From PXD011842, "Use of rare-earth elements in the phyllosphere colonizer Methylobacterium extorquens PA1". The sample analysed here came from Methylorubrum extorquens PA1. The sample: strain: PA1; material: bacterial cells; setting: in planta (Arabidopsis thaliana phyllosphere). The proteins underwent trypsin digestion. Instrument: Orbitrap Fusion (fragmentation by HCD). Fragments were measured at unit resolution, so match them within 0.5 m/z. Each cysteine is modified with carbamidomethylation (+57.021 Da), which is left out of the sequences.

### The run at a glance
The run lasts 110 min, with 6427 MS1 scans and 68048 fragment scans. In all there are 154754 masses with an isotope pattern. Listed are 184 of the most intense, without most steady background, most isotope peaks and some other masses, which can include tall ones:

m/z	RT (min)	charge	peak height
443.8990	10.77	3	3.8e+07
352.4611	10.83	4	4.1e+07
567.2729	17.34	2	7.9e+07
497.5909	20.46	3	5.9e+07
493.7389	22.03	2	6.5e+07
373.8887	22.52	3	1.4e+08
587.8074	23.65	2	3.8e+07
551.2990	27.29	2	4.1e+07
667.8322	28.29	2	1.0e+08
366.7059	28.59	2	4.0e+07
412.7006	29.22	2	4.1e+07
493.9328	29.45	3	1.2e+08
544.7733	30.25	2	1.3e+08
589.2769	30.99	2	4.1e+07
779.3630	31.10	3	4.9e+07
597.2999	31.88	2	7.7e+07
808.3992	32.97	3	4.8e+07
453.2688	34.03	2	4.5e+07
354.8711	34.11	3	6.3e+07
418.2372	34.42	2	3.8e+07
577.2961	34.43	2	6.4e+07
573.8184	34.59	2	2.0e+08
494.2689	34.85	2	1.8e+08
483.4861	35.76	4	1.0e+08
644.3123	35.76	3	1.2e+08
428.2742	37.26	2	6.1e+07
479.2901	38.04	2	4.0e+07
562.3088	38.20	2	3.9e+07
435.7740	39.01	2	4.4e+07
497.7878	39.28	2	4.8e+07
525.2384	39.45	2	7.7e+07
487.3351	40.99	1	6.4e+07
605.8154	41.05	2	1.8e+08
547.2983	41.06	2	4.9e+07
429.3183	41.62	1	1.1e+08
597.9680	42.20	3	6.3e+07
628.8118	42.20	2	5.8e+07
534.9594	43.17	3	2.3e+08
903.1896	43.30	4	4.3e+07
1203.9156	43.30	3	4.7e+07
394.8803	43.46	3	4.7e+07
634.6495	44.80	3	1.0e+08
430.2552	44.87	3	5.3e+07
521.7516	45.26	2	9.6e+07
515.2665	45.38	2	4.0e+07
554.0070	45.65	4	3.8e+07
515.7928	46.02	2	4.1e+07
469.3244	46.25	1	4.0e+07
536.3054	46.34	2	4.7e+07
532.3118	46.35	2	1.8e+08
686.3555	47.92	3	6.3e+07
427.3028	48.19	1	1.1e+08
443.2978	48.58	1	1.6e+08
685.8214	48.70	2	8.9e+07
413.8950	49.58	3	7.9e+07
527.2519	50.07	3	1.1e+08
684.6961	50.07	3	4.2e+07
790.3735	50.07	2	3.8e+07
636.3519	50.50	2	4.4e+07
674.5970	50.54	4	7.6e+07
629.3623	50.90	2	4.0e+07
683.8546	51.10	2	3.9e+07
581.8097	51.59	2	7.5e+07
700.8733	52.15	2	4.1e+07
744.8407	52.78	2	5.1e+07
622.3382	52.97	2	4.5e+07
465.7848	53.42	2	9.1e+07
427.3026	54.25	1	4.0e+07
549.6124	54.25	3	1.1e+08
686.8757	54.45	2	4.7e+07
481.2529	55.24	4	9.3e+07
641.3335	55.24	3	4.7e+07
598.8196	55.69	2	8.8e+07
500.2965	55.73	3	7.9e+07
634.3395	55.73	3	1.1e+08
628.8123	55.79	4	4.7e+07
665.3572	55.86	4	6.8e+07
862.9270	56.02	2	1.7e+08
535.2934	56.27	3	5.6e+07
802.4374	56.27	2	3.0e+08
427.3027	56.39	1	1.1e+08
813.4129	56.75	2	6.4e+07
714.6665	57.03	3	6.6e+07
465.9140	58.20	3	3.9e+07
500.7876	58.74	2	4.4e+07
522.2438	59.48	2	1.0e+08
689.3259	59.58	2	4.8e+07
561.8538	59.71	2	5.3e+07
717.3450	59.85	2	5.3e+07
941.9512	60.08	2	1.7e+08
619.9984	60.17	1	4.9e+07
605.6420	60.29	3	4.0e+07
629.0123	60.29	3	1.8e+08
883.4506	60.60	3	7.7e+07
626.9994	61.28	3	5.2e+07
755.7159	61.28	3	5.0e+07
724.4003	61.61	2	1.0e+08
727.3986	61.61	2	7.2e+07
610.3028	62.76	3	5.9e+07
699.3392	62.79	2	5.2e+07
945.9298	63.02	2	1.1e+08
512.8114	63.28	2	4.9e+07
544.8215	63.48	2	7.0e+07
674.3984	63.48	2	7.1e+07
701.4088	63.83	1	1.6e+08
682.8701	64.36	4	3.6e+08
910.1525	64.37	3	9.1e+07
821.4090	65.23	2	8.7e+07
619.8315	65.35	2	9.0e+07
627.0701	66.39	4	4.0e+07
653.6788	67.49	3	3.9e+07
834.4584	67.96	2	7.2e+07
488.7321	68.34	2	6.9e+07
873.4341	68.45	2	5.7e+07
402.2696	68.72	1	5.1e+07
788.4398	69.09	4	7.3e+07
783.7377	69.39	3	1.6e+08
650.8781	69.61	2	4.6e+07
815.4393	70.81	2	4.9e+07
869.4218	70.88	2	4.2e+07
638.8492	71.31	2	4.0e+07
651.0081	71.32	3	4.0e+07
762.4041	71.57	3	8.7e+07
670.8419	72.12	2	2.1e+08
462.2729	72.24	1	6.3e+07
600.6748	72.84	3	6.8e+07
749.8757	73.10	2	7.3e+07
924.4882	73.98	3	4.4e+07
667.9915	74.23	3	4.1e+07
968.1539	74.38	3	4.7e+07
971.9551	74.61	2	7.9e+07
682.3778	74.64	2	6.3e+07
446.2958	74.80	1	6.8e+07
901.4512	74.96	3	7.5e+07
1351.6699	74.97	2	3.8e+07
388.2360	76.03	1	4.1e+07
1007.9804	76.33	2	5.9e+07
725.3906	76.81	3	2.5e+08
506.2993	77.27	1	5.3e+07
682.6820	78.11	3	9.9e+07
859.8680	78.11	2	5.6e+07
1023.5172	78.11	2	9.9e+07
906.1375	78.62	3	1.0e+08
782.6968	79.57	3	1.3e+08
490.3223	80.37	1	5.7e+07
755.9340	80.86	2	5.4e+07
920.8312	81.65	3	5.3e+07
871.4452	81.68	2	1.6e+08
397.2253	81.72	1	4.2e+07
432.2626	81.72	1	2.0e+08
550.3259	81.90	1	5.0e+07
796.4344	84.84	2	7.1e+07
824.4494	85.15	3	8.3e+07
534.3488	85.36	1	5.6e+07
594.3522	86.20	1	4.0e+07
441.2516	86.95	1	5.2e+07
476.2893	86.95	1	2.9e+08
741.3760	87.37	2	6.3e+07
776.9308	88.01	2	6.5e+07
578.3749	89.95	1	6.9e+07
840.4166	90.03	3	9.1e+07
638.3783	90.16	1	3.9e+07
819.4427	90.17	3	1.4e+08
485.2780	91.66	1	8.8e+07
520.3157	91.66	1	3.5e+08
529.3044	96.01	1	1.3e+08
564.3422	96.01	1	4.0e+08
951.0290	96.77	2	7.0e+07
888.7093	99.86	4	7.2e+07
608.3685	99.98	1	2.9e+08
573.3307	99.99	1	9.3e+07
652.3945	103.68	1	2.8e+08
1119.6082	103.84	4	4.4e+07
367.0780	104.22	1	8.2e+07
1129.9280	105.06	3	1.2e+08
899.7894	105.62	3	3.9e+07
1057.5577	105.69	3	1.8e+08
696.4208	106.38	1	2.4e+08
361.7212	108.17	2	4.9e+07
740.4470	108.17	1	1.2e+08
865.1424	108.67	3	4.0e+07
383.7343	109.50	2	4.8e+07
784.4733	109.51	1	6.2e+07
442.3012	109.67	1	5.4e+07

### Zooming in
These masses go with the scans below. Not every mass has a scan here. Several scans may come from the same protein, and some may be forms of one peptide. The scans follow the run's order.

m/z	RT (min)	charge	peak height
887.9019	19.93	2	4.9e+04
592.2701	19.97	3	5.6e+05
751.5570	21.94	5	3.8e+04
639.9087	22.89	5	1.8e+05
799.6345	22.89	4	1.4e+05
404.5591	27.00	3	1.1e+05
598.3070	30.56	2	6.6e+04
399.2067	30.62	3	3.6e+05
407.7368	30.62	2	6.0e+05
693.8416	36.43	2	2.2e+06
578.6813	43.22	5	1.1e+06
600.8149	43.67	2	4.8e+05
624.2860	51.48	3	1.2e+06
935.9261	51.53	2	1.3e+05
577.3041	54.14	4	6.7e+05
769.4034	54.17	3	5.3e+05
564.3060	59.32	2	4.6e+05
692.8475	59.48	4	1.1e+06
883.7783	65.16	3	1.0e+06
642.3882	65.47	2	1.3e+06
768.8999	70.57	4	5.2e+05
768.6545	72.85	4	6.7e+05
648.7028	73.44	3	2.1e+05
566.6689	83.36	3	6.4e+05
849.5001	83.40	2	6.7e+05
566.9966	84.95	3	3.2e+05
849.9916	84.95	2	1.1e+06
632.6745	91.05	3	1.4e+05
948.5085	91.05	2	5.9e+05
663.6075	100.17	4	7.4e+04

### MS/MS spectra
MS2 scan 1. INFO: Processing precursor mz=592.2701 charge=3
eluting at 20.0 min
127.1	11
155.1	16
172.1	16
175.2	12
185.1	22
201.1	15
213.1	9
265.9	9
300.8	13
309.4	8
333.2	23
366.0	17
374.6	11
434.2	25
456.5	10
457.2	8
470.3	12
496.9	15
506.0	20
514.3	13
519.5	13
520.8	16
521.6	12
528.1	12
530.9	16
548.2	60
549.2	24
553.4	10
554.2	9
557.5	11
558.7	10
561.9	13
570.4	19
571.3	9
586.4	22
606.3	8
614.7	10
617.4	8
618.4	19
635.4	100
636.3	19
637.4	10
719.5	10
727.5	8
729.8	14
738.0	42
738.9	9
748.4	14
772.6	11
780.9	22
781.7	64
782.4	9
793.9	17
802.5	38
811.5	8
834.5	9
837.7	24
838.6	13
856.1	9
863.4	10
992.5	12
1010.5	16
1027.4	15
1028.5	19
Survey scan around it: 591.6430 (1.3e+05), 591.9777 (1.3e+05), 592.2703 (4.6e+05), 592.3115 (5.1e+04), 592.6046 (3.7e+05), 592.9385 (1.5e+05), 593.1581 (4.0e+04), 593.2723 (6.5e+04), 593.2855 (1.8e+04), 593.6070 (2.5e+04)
First choice: GNENRPDEDLSNTGTR (0.99)
Protein: Uncharacterized protein (KEC54_04870, A0AAX3WJ94, Methylorubrum extorquens)
Fragment assignments:
155.1,b2-NH3
172.1,b2
175.2,y1
333.2,y3
434.2,y4
496.9,y9++
514.3,b9++
548.2,y5
549.2,y5 M+1
561.9,b10-H2O++
586.4,precursor-H2O+++
635.4,y6
636.3,y6 M+1
738.0,y13++
748.4,y7
802.5,y14++
863.4,y8
992.5,y9
1027.4,b9

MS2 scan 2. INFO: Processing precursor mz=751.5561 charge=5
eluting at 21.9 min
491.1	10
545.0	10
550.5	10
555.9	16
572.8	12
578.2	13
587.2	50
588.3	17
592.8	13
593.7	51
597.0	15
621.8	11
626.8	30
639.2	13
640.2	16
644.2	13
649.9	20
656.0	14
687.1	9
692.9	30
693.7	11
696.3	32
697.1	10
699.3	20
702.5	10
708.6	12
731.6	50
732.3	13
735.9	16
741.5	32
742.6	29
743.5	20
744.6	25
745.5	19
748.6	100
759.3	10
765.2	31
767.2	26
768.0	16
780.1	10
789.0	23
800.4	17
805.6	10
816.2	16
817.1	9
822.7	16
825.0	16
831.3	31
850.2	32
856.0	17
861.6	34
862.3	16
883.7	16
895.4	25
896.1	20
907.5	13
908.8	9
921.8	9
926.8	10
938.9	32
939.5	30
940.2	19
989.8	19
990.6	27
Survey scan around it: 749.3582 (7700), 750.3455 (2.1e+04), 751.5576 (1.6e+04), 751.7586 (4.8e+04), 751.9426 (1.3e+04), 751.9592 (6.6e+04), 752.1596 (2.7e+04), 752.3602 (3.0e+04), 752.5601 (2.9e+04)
First choice: KPDEAVGSPGPHPAGGGHQTSEQAAITGQGSGGRSDAER (0.99)
Protein: Uncharacterized protein (KEC54_04870, A0AAX3WJ94, Methylorubrum extorquens)
Fragment assignments:
626.8,b20+++ or y19+++
731.6,y15++
741.5,b23+++
765.2,b24+++
861.6,y27+++
938.9,y19++
989.8,y20++

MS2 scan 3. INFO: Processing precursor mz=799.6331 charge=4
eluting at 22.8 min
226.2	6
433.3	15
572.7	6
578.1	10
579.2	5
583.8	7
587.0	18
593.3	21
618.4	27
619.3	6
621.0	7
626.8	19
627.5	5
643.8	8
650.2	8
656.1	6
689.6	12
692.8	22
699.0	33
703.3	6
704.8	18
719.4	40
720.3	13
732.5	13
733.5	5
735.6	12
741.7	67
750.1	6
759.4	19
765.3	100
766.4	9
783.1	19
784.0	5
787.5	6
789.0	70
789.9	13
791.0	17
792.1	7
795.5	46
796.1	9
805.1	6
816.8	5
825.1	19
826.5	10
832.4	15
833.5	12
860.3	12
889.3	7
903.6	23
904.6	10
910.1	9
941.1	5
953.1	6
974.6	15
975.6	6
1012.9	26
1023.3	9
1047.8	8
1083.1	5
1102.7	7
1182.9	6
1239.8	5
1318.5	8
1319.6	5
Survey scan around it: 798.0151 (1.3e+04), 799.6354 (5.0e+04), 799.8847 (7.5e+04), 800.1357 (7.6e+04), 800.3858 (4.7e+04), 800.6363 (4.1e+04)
First choice: KPDEAVGSPGPHPAGGGHQTSEQAAITGQGSGGR (0.99)
Protein: Uncharacterized protein (KEC54_04870, A0AAX3WJ94, Methylorubrum extorquens)
Fragment assignments:
226.2,b2
433.3,y5
587.0,b12++
593.3,b19+++
618.4,y7
619.3,y7 M+1
699.0,b22+++
719.4,y8
720.3,y8 M+1
741.7,b23+++
765.3,b24+++
789.0,b25+++
795.5,precursor-H2O++++
825.1,b18++
826.5,b26+++
832.4,y9
860.3,b27+++
889.3,b19++
903.6,y10
904.6,y10 M+1
974.6,y11
975.6,y11 M+1
1012.9,y22++
1023.3,y33+++
1047.8,b22++

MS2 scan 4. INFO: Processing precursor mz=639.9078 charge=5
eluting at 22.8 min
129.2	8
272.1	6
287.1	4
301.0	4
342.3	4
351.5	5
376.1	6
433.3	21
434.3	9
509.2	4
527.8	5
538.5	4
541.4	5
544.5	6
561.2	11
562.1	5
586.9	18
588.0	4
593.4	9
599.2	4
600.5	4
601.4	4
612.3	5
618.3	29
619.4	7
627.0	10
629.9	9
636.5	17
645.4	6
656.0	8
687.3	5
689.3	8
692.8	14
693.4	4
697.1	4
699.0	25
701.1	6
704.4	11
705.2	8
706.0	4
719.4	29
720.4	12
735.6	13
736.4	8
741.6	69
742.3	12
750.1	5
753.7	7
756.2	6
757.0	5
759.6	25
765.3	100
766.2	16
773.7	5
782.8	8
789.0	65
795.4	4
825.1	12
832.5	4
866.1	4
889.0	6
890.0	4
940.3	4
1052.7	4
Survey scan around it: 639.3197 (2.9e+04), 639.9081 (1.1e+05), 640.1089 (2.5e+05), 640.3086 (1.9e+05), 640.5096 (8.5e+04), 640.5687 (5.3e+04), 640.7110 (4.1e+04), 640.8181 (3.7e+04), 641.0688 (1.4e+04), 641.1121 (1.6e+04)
The same neutral mass as scan 3, in a different charge state and at about the same time. Recurring here: scan 3's b22+++, b23+++, b24+++, b25+++, y5, y7, y8 and y9.
First choice: KPDEAVGSPGPHPAGGGHQTSEQAAITGQGSGGR (0.99)
Protein: Uncharacterized protein (KEC54_04870, A0AAX3WJ94, Methylorubrum extorquens)
Fragment assignments:
376.1,y4
433.3,y5
541.4,b5
561.2,y6
562.1,y6 M+1
586.9,b12++
618.3,y7
619.4,y7 M+1
627.0,b20+++
636.5,precursor-H2O^5
656.0,b21+++
699.0,b22+++
719.4,y8
720.4,y8 M+1
741.6,b23+++
765.3,b24+++
789.0,b25+++
825.1,b18++
832.5,y9
889.0,b19++

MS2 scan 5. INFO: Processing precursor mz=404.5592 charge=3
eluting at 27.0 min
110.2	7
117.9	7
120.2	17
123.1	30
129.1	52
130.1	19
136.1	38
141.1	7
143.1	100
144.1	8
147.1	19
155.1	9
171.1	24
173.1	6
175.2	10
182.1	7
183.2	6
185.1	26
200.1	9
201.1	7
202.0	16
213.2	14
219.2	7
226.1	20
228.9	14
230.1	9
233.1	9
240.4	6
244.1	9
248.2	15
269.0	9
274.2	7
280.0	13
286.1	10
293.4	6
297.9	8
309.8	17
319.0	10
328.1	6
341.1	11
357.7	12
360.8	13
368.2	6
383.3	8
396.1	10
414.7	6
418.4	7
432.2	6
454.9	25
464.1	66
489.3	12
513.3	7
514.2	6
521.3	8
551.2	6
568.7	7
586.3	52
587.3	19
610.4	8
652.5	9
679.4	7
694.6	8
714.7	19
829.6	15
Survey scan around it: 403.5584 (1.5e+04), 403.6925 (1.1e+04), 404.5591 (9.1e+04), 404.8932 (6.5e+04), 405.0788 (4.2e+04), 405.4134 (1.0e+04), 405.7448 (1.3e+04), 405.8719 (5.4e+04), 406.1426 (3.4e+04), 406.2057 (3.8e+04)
First choice: GLDPDKPAGLTK (0.99)
Protein: Glutamine--fructose-6-phosphate transaminase (Isomerizing) (Mchl_4695, B7KQS8, Methylorubrum extorquens)
Fragment assignments:
129.1,y1-H2O
143.1,a2
147.1,y1
171.1,b2
248.2,y2
286.1,b3
309.8,y9+++
357.7,y7++
383.3,b4
418.4,y4
464.1,y9++
489.3,y5
521.3,y10++
586.3,y6
587.3,y6 M+1
829.6,y8

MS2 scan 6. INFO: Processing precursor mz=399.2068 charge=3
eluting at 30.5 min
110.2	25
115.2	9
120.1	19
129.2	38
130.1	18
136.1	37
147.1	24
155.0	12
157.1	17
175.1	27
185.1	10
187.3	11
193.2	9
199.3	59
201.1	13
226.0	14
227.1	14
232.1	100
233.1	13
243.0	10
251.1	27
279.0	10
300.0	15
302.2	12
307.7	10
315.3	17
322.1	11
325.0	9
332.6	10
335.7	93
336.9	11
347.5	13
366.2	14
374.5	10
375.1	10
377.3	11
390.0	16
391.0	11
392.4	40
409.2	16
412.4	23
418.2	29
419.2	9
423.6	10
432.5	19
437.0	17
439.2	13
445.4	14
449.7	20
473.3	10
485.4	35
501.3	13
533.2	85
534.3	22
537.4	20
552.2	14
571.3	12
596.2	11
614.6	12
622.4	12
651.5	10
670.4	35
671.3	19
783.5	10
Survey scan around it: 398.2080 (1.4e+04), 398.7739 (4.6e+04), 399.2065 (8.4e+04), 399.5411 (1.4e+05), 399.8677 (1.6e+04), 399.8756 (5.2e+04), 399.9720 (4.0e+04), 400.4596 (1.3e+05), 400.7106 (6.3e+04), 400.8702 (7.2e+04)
First choice: IIADLHDADGR (0.99)
Protein: M20/M25/M40 family metallo-hydrolase (KEC54_04160, A0AAX3WHH0, Methylorubrum extorquens)
Fragment assignments:
157.1,y1-H2O
175.1,y1
199.3,a2
227.1,b2
232.1,y2
335.7,y6++
392.4,y7++
418.2,y4
419.2,y4 M+1
449.7,y8++
485.4,y9++
533.2,y5
534.3,y5 M+1
670.4,y6
671.3,y6 M+1

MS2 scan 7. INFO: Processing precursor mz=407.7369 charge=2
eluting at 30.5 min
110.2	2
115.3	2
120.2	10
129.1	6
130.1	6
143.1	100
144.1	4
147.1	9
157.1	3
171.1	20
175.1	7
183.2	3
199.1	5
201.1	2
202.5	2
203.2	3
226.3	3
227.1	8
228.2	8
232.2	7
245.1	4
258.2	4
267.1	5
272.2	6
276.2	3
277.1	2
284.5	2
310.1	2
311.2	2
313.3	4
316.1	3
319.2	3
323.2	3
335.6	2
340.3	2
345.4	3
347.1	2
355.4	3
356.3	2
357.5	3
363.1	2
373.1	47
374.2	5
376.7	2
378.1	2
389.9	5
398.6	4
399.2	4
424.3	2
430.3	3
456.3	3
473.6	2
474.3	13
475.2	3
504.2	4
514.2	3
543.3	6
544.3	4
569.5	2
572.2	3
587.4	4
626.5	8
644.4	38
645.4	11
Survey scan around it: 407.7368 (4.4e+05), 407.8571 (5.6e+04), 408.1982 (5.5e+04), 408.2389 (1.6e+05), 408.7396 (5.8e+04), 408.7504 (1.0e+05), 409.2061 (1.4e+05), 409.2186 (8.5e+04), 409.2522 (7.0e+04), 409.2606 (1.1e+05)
First choice: GLGLTPEK (0.99)
Protein: M20/M25/M40 family metallo-hydrolase (KEC54_04160, A0AAX3WHH0, Methylorubrum extorquens)
Fragment assignments:
129.1,y1-H2O
130.1,y1-NH3
143.1,a2
147.1,y1
171.1,b2
276.2,y2
323.2,b4-H2O
373.1,y3
374.2,y3 M+1
456.3,y4-H2O
474.3,y4
475.2,y4 M+1
587.4,y5
644.4,y6
645.4,y6 M+1

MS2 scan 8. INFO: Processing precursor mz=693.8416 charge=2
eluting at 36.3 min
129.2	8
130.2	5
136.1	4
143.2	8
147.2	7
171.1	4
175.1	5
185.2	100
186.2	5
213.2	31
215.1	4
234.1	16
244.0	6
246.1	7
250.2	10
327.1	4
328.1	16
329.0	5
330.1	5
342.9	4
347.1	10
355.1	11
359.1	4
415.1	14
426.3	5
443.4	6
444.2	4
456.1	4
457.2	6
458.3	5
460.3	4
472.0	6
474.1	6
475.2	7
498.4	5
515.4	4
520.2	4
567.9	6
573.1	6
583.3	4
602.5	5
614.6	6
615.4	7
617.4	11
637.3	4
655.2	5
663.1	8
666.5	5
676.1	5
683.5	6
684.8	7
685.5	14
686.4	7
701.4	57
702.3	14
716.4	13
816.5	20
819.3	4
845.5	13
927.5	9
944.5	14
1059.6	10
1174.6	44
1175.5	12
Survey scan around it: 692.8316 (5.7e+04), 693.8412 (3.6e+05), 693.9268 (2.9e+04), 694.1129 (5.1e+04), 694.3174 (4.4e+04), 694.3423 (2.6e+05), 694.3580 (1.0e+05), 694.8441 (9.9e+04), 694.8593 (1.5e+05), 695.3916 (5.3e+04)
First choice: LVDDQDPEQLSK (0.99)
Protein: M20/M25/M40 family metallo-hydrolase (KEC54_04160, A0AAX3WHH0, Methylorubrum extorquens)
Fragment assignments:
129.2,y1-H2O
147.2,y1
185.2,a2
213.2,b2
234.1,y2
328.1,b3
347.1,y3
415.1,a4
426.3,b4-NH3
443.4,b4
475.2,y4
683.5,y6-H2O
686.4,b6
701.4,y6
702.3,y6 M+1
816.5,y7
927.5,y8-NH3
944.5,y8
1059.6,y9
1174.6,y10
1175.5,y10 M+1

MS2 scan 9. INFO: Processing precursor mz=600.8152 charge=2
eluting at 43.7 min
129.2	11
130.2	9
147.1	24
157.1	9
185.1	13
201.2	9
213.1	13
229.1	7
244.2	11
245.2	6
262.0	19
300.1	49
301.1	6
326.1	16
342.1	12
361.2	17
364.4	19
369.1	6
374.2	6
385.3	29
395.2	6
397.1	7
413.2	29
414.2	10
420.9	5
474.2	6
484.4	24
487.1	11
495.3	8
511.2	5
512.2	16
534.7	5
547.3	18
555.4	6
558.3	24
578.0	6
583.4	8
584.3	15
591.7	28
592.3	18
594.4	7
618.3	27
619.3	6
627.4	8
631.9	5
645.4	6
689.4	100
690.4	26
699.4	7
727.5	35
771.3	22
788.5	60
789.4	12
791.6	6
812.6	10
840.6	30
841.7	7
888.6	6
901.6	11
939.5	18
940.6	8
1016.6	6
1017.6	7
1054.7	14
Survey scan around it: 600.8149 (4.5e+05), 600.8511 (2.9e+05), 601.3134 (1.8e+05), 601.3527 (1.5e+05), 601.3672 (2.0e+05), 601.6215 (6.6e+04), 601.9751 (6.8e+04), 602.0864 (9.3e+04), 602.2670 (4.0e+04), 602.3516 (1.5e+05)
First choice: SPDLVAATEAAR (0.99)
Protein: Glutamine--fructose-6-phosphate transaminase (Isomerizing) (Mchl_4695, B7KQS8, Methylorubrum extorquens)
Fragment assignments:
157.1,a2 or y1-H2O
185.1,b2
229.1,y2-NH3
300.1,b3
385.3,a4
395.2,b4-H2O
413.2,b4
414.2,b4 M+1
495.3,b5-NH3
512.2,b5
547.3,y5
583.4,b6
591.7,precursor-H2O++
618.3,y6
619.3,y6 M+1
689.4,y7
690.4,y7 M+1
788.5,y8
789.4,y8 M+1
901.6,y9
1016.6,y10

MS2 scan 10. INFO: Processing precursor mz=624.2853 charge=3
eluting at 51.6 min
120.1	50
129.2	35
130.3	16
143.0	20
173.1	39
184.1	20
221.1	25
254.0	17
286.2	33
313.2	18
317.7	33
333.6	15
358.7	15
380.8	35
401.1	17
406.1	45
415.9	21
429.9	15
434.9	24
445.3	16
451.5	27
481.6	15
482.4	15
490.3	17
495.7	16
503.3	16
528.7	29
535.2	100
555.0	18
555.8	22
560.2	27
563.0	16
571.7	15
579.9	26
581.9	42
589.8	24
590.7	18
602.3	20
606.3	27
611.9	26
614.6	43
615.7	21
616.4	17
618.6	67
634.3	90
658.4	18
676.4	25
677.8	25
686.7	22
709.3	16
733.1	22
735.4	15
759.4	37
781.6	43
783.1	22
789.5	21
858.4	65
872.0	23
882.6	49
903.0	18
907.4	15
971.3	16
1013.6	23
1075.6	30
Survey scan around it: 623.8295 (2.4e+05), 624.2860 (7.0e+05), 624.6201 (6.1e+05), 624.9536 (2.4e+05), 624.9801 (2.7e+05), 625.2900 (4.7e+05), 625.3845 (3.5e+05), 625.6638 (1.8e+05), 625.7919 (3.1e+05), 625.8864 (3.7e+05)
First choice: GASDDKGQVMTFVEACR (0.99)
Protein: M20/M25/M40 family metallo-hydrolase (KEC54_04160, A0AAX3WHH0, Methylorubrum extorquens)
Fragment assignments:
120.1,Imm-F
129.2,b2
313.2,b4-H2O
317.7,y5++
406.1,y3
429.9,b9++
495.7,b10++
535.2,y4
581.9,y15+++
616.4,y5-H2O
618.6,precursor-H2O+++
634.3,y5
759.4,b8
781.6,y6
858.4,b9
872.0,y15++
882.6,y7
907.4,y16++
1013.6,y8

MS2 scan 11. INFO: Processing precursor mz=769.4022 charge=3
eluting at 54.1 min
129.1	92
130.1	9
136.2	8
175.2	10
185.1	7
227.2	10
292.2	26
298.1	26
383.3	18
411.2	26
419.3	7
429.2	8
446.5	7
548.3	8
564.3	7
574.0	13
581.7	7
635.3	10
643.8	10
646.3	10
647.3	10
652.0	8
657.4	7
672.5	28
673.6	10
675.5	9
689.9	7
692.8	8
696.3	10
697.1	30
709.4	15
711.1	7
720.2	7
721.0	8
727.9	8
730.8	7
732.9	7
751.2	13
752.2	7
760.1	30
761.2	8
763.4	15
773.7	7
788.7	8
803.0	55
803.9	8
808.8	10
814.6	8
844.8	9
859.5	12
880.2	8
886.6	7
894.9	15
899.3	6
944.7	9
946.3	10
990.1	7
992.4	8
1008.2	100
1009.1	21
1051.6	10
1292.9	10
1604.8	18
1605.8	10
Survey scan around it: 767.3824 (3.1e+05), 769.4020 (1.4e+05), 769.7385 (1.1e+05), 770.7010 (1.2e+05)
First choice: YKPEAIPDTPADKLYSEGLAK (0.90)
Protein: Outer membrane protein assembly factor BamD (bamD, B7KSD1, Methylorubrum extorquens)
Fragment assignments:
129.1,y1-H2O
136.2,Imm-Y
292.2,b2
646.3,y12++
672.5,y19+++
697.1,y13++
721.0,b20+++
763.4,precursor-H2O+++
803.0,y15++
859.5,y16++
894.9,y17++
1008.2,y19++
1604.8,y15
1605.8,y15 M+1

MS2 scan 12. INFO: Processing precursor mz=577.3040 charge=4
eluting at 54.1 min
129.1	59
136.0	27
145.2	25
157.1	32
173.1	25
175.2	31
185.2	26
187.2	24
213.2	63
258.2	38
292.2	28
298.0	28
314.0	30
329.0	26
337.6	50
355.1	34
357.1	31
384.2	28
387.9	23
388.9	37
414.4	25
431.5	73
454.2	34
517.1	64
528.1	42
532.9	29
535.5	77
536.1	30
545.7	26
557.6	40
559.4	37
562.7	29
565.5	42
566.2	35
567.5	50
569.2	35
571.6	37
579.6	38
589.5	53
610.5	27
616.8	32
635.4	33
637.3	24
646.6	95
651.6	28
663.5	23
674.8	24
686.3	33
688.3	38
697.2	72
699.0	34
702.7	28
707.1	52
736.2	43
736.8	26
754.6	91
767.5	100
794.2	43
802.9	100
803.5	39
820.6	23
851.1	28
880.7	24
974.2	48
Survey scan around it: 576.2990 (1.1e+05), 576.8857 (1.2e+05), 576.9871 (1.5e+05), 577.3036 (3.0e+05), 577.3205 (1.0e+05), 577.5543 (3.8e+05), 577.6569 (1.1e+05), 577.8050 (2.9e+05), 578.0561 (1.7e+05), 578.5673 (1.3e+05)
The same neutral mass as scan 11, at another charge and at about the same time. Recurring here: that scan's b2, y12++ and y15++.
First choice: YKPEAIPDTPADKLYSEGLAK (0.99)
Protein: Outer membrane protein assembly factor BamD (bamD, B7KSD1, Methylorubrum extorquens)
Fragment assignments:
129.1,y1-H2O
136.0,Imm-Y
292.2,b2
384.2,y7++
431.5,y12+++
517.1,y5
646.6,y12++
697.2,y13++ or b19+++
754.6,y14++
767.5,y7
802.9,y15++
880.7,y8

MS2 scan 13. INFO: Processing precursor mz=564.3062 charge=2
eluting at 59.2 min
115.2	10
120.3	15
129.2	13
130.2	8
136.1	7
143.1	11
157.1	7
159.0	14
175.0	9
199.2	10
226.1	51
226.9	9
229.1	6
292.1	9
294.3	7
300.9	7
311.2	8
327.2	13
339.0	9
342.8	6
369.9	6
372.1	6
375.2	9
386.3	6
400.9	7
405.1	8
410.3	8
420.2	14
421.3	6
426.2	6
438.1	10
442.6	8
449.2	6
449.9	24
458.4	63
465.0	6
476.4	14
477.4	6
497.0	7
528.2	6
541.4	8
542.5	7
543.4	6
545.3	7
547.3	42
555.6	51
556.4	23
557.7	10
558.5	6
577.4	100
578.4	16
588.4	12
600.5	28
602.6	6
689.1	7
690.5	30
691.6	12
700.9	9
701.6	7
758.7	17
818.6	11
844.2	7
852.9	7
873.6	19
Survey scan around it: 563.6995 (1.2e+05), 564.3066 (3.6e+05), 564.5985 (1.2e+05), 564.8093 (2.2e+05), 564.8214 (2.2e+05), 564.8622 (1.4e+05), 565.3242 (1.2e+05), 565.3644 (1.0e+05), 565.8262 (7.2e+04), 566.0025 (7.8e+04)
First choice: [-17.0265]-QTPQITTSLR (0.99)
Protein: M20/M25/M40 family metallo-hydrolase (KEC54_04160, A0AAX3WHH0, Methylorubrum extorquens)
Fragment assignments:
157.1,y1-H2O
175.0,y1
292.1,b3-H2O
375.2,y3
410.3,a4
420.2,b4-H2O
458.4,y8++ or y4-H2O
476.4,y4
477.4,y4 M+1
555.6,precursor-H2O++
577.4,y5
578.4,y5 M+1
690.5,y6
691.6,y6 M+1
818.6,y7

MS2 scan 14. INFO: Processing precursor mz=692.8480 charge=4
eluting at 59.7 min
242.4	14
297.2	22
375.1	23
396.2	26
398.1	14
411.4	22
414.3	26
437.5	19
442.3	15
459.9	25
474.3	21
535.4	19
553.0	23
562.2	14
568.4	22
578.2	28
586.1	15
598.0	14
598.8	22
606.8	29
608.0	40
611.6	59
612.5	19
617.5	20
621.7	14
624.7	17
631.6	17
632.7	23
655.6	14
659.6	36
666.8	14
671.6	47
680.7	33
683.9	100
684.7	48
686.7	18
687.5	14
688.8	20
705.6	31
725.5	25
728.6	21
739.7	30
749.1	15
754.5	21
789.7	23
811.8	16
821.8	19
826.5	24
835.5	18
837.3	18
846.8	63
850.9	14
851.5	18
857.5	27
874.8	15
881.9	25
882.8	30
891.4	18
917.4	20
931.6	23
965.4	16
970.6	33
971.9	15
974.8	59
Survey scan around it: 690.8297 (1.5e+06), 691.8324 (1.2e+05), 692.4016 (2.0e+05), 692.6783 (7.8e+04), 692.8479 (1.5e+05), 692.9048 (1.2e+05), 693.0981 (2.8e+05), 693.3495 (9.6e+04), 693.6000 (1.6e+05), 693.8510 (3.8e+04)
First choice: VTCADRDLHSGFFGGAAANPIHVLSR (0.99)
Protein: M20/M25/M40 family metallo-hydrolase (KEC54_04160, A0AAX3WHH0, Methylorubrum extorquens)
Fragment assignments:
375.1,y3
411.4,y7++
474.3,y4
606.8,b11++
611.6,y5
612.5,y5 M+1
680.7,b12++
705.6,y14++
846.8,b16++
881.9,b17++
974.8,b19++

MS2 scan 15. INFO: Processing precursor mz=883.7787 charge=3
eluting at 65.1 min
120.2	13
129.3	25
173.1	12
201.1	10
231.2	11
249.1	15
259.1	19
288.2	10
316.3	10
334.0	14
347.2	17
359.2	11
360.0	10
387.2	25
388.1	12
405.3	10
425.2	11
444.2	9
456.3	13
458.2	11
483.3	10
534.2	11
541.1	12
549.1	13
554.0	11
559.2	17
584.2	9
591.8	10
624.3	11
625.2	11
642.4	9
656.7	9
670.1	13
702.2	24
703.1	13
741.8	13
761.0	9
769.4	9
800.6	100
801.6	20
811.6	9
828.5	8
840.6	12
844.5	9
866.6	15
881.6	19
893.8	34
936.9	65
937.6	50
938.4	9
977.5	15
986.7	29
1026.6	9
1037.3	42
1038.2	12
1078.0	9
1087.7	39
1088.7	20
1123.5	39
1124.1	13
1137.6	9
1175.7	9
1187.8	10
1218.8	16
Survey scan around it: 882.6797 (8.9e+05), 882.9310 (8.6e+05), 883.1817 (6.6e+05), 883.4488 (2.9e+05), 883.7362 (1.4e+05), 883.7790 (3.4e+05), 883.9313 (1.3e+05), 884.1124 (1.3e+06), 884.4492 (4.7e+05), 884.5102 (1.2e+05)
First choice: GPLIVSVFAGLIIASICGCMEGGGDR (0.60); or another sequence or form (0.40)
Protein: Lipoprotein (KEC54_24575, A0AAX3WD14, Methylorubrum extorquens), if the peptide is right
Fragment assignments:
120.2,Imm-F
231.2,y5++
347.2,y3
387.2,y4-NH3
444.2,y5-NH3
741.8,y14++
1123.5,b22++

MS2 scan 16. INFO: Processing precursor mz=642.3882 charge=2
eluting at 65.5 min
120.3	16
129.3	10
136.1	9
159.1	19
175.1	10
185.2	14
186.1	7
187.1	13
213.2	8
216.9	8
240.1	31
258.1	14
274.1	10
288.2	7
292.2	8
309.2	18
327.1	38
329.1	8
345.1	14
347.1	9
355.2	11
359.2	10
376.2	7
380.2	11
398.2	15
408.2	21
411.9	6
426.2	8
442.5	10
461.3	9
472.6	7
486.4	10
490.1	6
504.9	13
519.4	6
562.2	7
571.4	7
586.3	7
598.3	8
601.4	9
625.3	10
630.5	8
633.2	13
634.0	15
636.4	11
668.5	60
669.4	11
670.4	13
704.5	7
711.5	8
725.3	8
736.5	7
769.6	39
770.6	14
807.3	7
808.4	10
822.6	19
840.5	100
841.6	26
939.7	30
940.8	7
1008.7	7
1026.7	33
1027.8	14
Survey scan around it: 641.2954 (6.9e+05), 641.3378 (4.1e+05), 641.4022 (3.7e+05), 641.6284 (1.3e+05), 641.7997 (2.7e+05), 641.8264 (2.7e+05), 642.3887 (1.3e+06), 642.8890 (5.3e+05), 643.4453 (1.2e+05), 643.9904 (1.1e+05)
First choice: ASVSVATPVLALR (0.99)
Protein: Glutamine--fructose-6-phosphate transaminase (Isomerizing) (Mchl_4695, B7KQS8, Methylorubrum extorquens)
Fragment assignments:
159.1,b2
175.1,y1
240.1,b3-H2O
258.1,b3
288.2,y2
327.1,b4-H2O
345.1,b4
359.2,y3
411.9,y8-H2O++
426.2,b5-H2O
571.4,y5
668.5,y6
669.4,y6 M+1
769.6,y7
770.6,y7 M+1
822.6,y8-H2O
840.5,y8
841.6,y8 M+1
939.7,y9
940.8,y9 M+1
1008.7,y10-H2O
1026.7,y10
1027.8,y10 M+1

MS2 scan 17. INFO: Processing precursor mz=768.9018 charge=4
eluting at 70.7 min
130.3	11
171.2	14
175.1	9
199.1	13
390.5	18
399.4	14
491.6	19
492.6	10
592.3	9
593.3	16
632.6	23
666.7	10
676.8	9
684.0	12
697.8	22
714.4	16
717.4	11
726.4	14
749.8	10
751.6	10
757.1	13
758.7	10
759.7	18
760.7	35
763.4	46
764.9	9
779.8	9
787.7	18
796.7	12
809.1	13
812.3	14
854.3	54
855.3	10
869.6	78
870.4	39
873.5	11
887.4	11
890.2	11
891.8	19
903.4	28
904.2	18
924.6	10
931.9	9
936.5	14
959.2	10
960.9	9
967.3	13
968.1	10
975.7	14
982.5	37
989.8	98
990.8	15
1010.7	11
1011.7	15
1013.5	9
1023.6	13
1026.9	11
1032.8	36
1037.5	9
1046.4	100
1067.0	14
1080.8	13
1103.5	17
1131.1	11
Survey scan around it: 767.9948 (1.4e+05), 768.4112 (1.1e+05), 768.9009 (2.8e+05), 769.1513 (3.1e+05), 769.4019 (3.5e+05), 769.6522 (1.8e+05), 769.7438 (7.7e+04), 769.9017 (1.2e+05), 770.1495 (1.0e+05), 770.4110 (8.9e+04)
First choice: GRLPIELIQSRPACDVN[+0.9840]GIIGGYTGEGTK (0.75); or another sequence or form (0.25)
Protein: M20/M25/M40 family metallo-hydrolase (KEC54_04160, A0AAX3WHH0, Methylorubrum extorquens), if the peptide is right
Fragment assignments:
390.5,b7++
592.3,y6
632.6,b11++
684.0,y14++
787.7,b14-H2O++
796.7,b14++
812.3,y8
854.3,b15++
869.6,y9
870.4,y9 M+1
903.4,b16++
960.9,b17++
982.5,y10
989.8,b18++
1026.9,y20++
1046.4,b19++
1131.1,b21++

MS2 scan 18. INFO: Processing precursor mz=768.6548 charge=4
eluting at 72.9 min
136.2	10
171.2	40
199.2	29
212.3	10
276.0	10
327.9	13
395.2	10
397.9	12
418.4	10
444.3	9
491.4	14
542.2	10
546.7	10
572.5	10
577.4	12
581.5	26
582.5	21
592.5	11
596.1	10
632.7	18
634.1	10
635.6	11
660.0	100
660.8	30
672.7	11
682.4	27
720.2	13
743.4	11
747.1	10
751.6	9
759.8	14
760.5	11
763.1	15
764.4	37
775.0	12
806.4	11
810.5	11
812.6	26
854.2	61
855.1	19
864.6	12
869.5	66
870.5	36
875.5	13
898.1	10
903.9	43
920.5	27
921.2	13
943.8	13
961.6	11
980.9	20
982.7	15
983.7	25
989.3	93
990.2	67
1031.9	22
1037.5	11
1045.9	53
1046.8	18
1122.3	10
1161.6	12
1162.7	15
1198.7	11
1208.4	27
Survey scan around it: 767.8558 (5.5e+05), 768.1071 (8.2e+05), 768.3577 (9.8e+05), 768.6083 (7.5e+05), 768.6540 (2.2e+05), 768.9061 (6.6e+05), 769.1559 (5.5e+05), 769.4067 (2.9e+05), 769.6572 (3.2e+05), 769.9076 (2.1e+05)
First choice: GRLPIELIQSRPACDVNGIIGGYTGEGTK (0.90)
Protein: M20/M25/M40 family metallo-hydrolase (KEC54_04160, A0AAX3WHH0, Methylorubrum extorquens)
Fragment assignments:
136.2,Imm-Y
491.4,y5
592.5,y6
632.7,b11++
634.1,y13++
660.0,b18+++
751.6,a7
764.4,precursor-H2O++++
812.6,y8
854.2,b15++
869.5,y9
870.5,y9 M+1
903.9,b16++
982.7,y10
989.3,b18++
1045.9,b19++

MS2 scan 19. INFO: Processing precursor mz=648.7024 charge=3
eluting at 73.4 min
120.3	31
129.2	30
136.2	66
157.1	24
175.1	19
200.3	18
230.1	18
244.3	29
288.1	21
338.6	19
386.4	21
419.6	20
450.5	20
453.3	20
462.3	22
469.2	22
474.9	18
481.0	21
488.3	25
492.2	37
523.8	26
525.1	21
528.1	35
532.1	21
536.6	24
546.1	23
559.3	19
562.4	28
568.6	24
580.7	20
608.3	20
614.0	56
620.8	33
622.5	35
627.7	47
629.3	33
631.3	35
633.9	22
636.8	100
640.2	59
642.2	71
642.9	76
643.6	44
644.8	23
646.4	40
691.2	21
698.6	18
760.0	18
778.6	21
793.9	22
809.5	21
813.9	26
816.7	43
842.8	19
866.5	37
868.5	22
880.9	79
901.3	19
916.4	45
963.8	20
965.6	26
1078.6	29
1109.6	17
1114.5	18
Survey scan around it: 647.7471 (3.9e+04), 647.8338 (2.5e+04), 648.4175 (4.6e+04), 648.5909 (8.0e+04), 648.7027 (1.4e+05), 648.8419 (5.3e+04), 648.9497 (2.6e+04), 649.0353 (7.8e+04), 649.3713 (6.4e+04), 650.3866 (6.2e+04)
First choice: LAETLRLPALGYSAAELR (0.99)
Protein: Glutamine--fructose-6-phosphate transaminase (Isomerizing) (Mchl_4695, B7KQS8, Methylorubrum extorquens)
Fragment assignments:
136.2,Imm-Y
157.1,a2 or y1-H2O
175.1,y1
288.1,y2
488.3,y4
559.3,y5
568.6,b11++
629.3,y6-NH3
631.3,y12++
642.9,precursor-H2O+++
646.4,y6
809.5,y7
866.5,y8
880.9,y16++
916.4,y17++
965.6,b9
1078.6,b10

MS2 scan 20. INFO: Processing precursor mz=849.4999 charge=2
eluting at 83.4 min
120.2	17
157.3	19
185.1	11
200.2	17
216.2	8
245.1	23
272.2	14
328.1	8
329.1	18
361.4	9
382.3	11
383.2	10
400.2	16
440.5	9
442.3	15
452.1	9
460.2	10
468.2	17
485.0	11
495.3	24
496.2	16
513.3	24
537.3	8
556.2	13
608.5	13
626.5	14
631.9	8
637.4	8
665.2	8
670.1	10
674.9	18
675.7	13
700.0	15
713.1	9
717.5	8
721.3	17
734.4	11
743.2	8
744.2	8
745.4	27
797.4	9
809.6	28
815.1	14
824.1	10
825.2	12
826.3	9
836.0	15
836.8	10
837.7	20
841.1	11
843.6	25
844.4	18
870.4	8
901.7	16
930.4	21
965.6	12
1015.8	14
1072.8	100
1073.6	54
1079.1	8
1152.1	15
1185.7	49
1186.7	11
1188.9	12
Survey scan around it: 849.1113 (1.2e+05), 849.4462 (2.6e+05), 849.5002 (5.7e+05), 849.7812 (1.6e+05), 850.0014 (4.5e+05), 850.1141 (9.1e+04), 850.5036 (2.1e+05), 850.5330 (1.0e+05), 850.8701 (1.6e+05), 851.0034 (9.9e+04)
First choice: ALTNLIGNGVATIVVSR (0.99)
Protein: Sodium:dicarboxylate symporter (DAACS family) (dctA, A0A2N9ASK7, Methylorubrum extorquens)
Fragment assignments:
157.3,a2
185.1,b2
245.1,y2-NH3
361.4,y3
382.3,b4-H2O
400.2,b4
442.3,y4-H2O or y9-H2O++
460.2,y4
495.3,b5-H2O
513.3,b5
608.5,b6-H2O
626.5,b6
665.2,b7-H2O
745.4,y7
797.4,b8
901.7,y9
1015.8,y10
1072.8,y11
1073.6,y11 M+1
1185.7,y12
1186.7,y12 M+1

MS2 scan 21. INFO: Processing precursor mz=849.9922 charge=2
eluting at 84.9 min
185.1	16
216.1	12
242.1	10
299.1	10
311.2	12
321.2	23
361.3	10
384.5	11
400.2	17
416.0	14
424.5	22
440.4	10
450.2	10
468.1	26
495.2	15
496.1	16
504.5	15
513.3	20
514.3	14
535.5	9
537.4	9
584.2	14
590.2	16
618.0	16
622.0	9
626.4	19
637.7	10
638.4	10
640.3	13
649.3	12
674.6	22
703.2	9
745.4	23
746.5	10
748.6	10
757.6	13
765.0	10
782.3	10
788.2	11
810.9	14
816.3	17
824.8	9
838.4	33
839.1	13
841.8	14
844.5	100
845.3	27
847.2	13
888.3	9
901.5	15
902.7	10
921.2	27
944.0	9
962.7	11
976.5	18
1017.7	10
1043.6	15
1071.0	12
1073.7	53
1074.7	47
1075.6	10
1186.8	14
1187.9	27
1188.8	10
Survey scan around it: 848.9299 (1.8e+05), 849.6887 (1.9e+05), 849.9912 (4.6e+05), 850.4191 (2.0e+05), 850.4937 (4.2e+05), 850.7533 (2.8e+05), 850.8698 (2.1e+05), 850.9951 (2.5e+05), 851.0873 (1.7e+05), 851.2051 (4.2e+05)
Compared with scan 20, this peptide measures about 0.98 Da heavier. Recurring here: scan 20's b2, b4, b5, b6, y3, y7 and y9.
First choice: ALTNLIGN[+0.9840]GVATIVVSR (0.90)
Protein: Sodium:dicarboxylate symporter (DAACS family) (dctA, A0A2N9ASK7, Methylorubrum extorquens)
Fragment assignments:
185.1,b2
361.3,y3
400.2,b4
495.2,b5-H2O
513.3,b5
537.4,y11++
626.4,b6
745.4,y7
746.5,y7 M+1
838.4,b9-NH3
844.5,y8
901.5,y9
902.7,y9 M+1
1073.7,y11
1186.8,y12

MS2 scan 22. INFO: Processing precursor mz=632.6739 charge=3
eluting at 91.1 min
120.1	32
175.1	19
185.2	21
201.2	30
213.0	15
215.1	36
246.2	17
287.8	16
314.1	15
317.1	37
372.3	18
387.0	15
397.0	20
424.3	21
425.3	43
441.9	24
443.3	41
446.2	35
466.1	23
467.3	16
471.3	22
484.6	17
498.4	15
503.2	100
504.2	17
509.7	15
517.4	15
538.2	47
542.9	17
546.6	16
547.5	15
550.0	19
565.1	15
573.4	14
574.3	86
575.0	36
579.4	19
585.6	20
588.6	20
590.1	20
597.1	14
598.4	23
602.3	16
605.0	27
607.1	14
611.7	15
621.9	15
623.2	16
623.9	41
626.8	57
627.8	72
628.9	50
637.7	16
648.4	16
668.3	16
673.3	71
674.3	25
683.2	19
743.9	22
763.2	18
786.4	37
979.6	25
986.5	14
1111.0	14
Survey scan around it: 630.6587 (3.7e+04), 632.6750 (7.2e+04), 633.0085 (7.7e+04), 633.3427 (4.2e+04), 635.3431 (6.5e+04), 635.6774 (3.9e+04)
First choice: EIAEIPDAASLLVAGEAAR (0.99)
Protein: Glutamine--fructose-6-phosphate transaminase (Isomerizing) (Mchl_4695, B7KQS8, Methylorubrum extorquens)
Fragment assignments:
175.1,y1
215.1,a2
246.2,y2
287.8,y6++
314.1,b3
317.1,y3
443.3,b4
446.2,y4
503.2,y5
504.2,y5 M+1
538.2,b5-H2O
565.1,y12++
574.3,y6
626.8,precursor-H2O+++
673.3,y7
674.3,y7 M+1
786.4,y8
986.5,y10

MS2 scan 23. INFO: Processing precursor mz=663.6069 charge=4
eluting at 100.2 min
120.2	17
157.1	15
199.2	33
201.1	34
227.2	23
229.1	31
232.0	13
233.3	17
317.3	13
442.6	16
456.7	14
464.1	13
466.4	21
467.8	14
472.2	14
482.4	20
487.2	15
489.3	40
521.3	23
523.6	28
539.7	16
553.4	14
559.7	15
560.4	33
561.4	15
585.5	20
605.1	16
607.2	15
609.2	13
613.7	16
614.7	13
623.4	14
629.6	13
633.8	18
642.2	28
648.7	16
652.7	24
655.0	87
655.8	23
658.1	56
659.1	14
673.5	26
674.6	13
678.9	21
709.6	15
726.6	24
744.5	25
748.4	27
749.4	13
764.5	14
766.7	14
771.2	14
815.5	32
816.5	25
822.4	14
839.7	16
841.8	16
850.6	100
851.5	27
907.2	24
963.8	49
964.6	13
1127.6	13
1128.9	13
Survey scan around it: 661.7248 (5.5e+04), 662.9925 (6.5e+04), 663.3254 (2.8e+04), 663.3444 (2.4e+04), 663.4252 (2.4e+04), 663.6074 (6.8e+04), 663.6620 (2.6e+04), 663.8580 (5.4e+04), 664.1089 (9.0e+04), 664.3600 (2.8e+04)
First choice: ILGLDTLLIGFGLDDDRIHSPNEK (0.50); or another sequence or form (0.50)
Protein: M20/M25/M40 family metallo-hydrolase (KEC54_04160, A0AAX3WHH0, Methylorubrum extorquens), if the peptide is right
Fragment assignments:
120.2,Imm-F
199.2,a2
227.2,b2
487.2,y4
655.0,b13-H2O++
726.6,b7
748.4,y13++
839.7,b8
850.6,y15++
907.2,y16++
963.8,y17++

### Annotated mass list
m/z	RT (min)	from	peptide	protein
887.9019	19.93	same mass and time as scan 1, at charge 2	GNENRPDEDLSNTGTR	Uncharacterized protein (A0AAX3WJ94)
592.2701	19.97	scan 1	GNENRPDEDLSNTGTR	Uncharacterized protein (A0AAX3WJ94)
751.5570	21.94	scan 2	KPDEAVGSPGPHPAGGGHQTSEQAAITGQGSGGRSDAER	Uncharacterized protein (A0AAX3WJ94)
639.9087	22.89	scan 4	KPDEAVGSPGPHPAGGGHQTSEQAAITGQGSGGR	Uncharacterized protein (A0AAX3WJ94)
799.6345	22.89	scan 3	KPDEAVGSPGPHPAGGGHQTSEQAAITGQGSGGR	Uncharacterized protein (A0AAX3WJ94)
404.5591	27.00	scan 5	GLDPDKPAGLTK	Glutamine--fructose-6-phosphate transaminase (Isomerizing) (B7KQS8)
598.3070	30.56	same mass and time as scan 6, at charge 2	IIADLHDADGR	M20/M25/M40 family metallo-hydrolase (A0AAX3WHH0)
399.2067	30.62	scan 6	IIADLHDADGR	M20/M25/M40 family metallo-hydrolase (A0AAX3WHH0)
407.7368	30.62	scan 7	GLGLTPEK	M20/M25/M40 family metallo-hydrolase (A0AAX3WHH0)
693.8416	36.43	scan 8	LVDDQDPEQLSK	M20/M25/M40 family metallo-hydrolase (A0AAX3WHH0)
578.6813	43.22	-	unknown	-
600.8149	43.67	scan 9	SPDLVAATEAAR	Glutamine--fructose-6-phosphate transaminase (Isomerizing) (B7KQS8)
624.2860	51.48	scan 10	GASDDKGQVMTFVEACR	M20/M25/M40 family metallo-hydrolase (A0AAX3WHH0)
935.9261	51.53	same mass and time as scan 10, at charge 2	GASDDKGQVMTFVEACR	M20/M25/M40 family metallo-hydrolase (A0AAX3WHH0)
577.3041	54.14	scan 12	YKPEAIPDTPADKLYSEGLAK	bamD
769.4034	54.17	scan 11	YKPEAIPDTPADKLYSEGLAK	bamD
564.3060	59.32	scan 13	[-17.0265]-QTPQITTSLR	M20/M25/M40 family metallo-hydrolase (A0AAX3WHH0)
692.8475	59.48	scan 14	VTCADRDLHSGFFGGAAANPIHVLSR	M20/M25/M40 family metallo-hydrolase (A0AAX3WHH0)
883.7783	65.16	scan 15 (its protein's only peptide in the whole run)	GPLIVSVFAGLIIASICGCMEGGGDR (uncertain)	Lipoprotein (A0AAX3WD14), if the peptide is right (rests on one peptide)
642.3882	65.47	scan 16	ASVSVATPVLALR	Glutamine--fructose-6-phosphate transaminase (Isomerizing) (B7KQS8)
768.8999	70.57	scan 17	GRLPIELIQSRPACDVN[+0.9840]GIIGGYTGEGTK (uncertain)	M20/M25/M40 family metallo-hydrolase (A0AAX3WHH0), if the peptide is right
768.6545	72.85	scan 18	GRLPIELIQSRPACDVNGIIGGYTGEGTK	M20/M25/M40 family metallo-hydrolase (A0AAX3WHH0)
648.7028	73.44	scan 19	LAETLRLPALGYSAAELR	Glutamine--fructose-6-phosphate transaminase (Isomerizing) (B7KQS8)
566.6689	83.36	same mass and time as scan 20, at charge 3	ALTNLIGNGVATIVVSR	dctA
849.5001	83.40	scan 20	ALTNLIGNGVATIVVSR	dctA
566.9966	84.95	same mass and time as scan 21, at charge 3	ALTNLIGN[+0.9840]GVATIVVSR	dctA
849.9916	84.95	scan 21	ALTNLIGN[+0.9840]GVATIVVSR	dctA
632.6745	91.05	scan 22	EIAEIPDAASLLVAGEAAR	Glutamine--fructose-6-phosphate transaminase (Isomerizing) (B7KQS8)
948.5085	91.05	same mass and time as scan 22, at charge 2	EIAEIPDAASLLVAGEAAR	Glutamine--fructose-6-phosphate transaminase (Isomerizing) (B7KQS8)
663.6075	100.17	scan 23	ILGLDTLLIGFGLDDDRIHSPNEK (only a guess)	M20/M25/M40 family metallo-hydrolase (A0AAX3WHH0), if the peptide is right

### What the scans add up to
- Scans 1, 2, 3 and 4: 3 peptides of Uncharacterized protein (KEC54_04870, A0AAX3WJ94, Methylorubrum extorquens). These scans cover residues 2-56 of its 108 residues.
- Scans 5, 9, 16, 19 and 22: 5 peptides of Glutamine--fructose-6-phosphate transaminase (Isomerizing) (Mchl_4695, B7KQS8, Methylorubrum extorquens). These scans cover residues 10-28, 99-110, 222-239, 244-256 and 320-331 of its 336 residues.
- Scans 6, 7, 8, 10, 13, 14 and 18: 7 peptides of M20/M25/M40 family metallo-hydrolase (KEC54_04160, A0AAX3WHH0, Methylorubrum extorquens). These scans cover residues 122-138, 193-202, 211-247, 270-277, 292-320 and 335-346 of its 461 residues. Scans 17 and 23 may belong here too.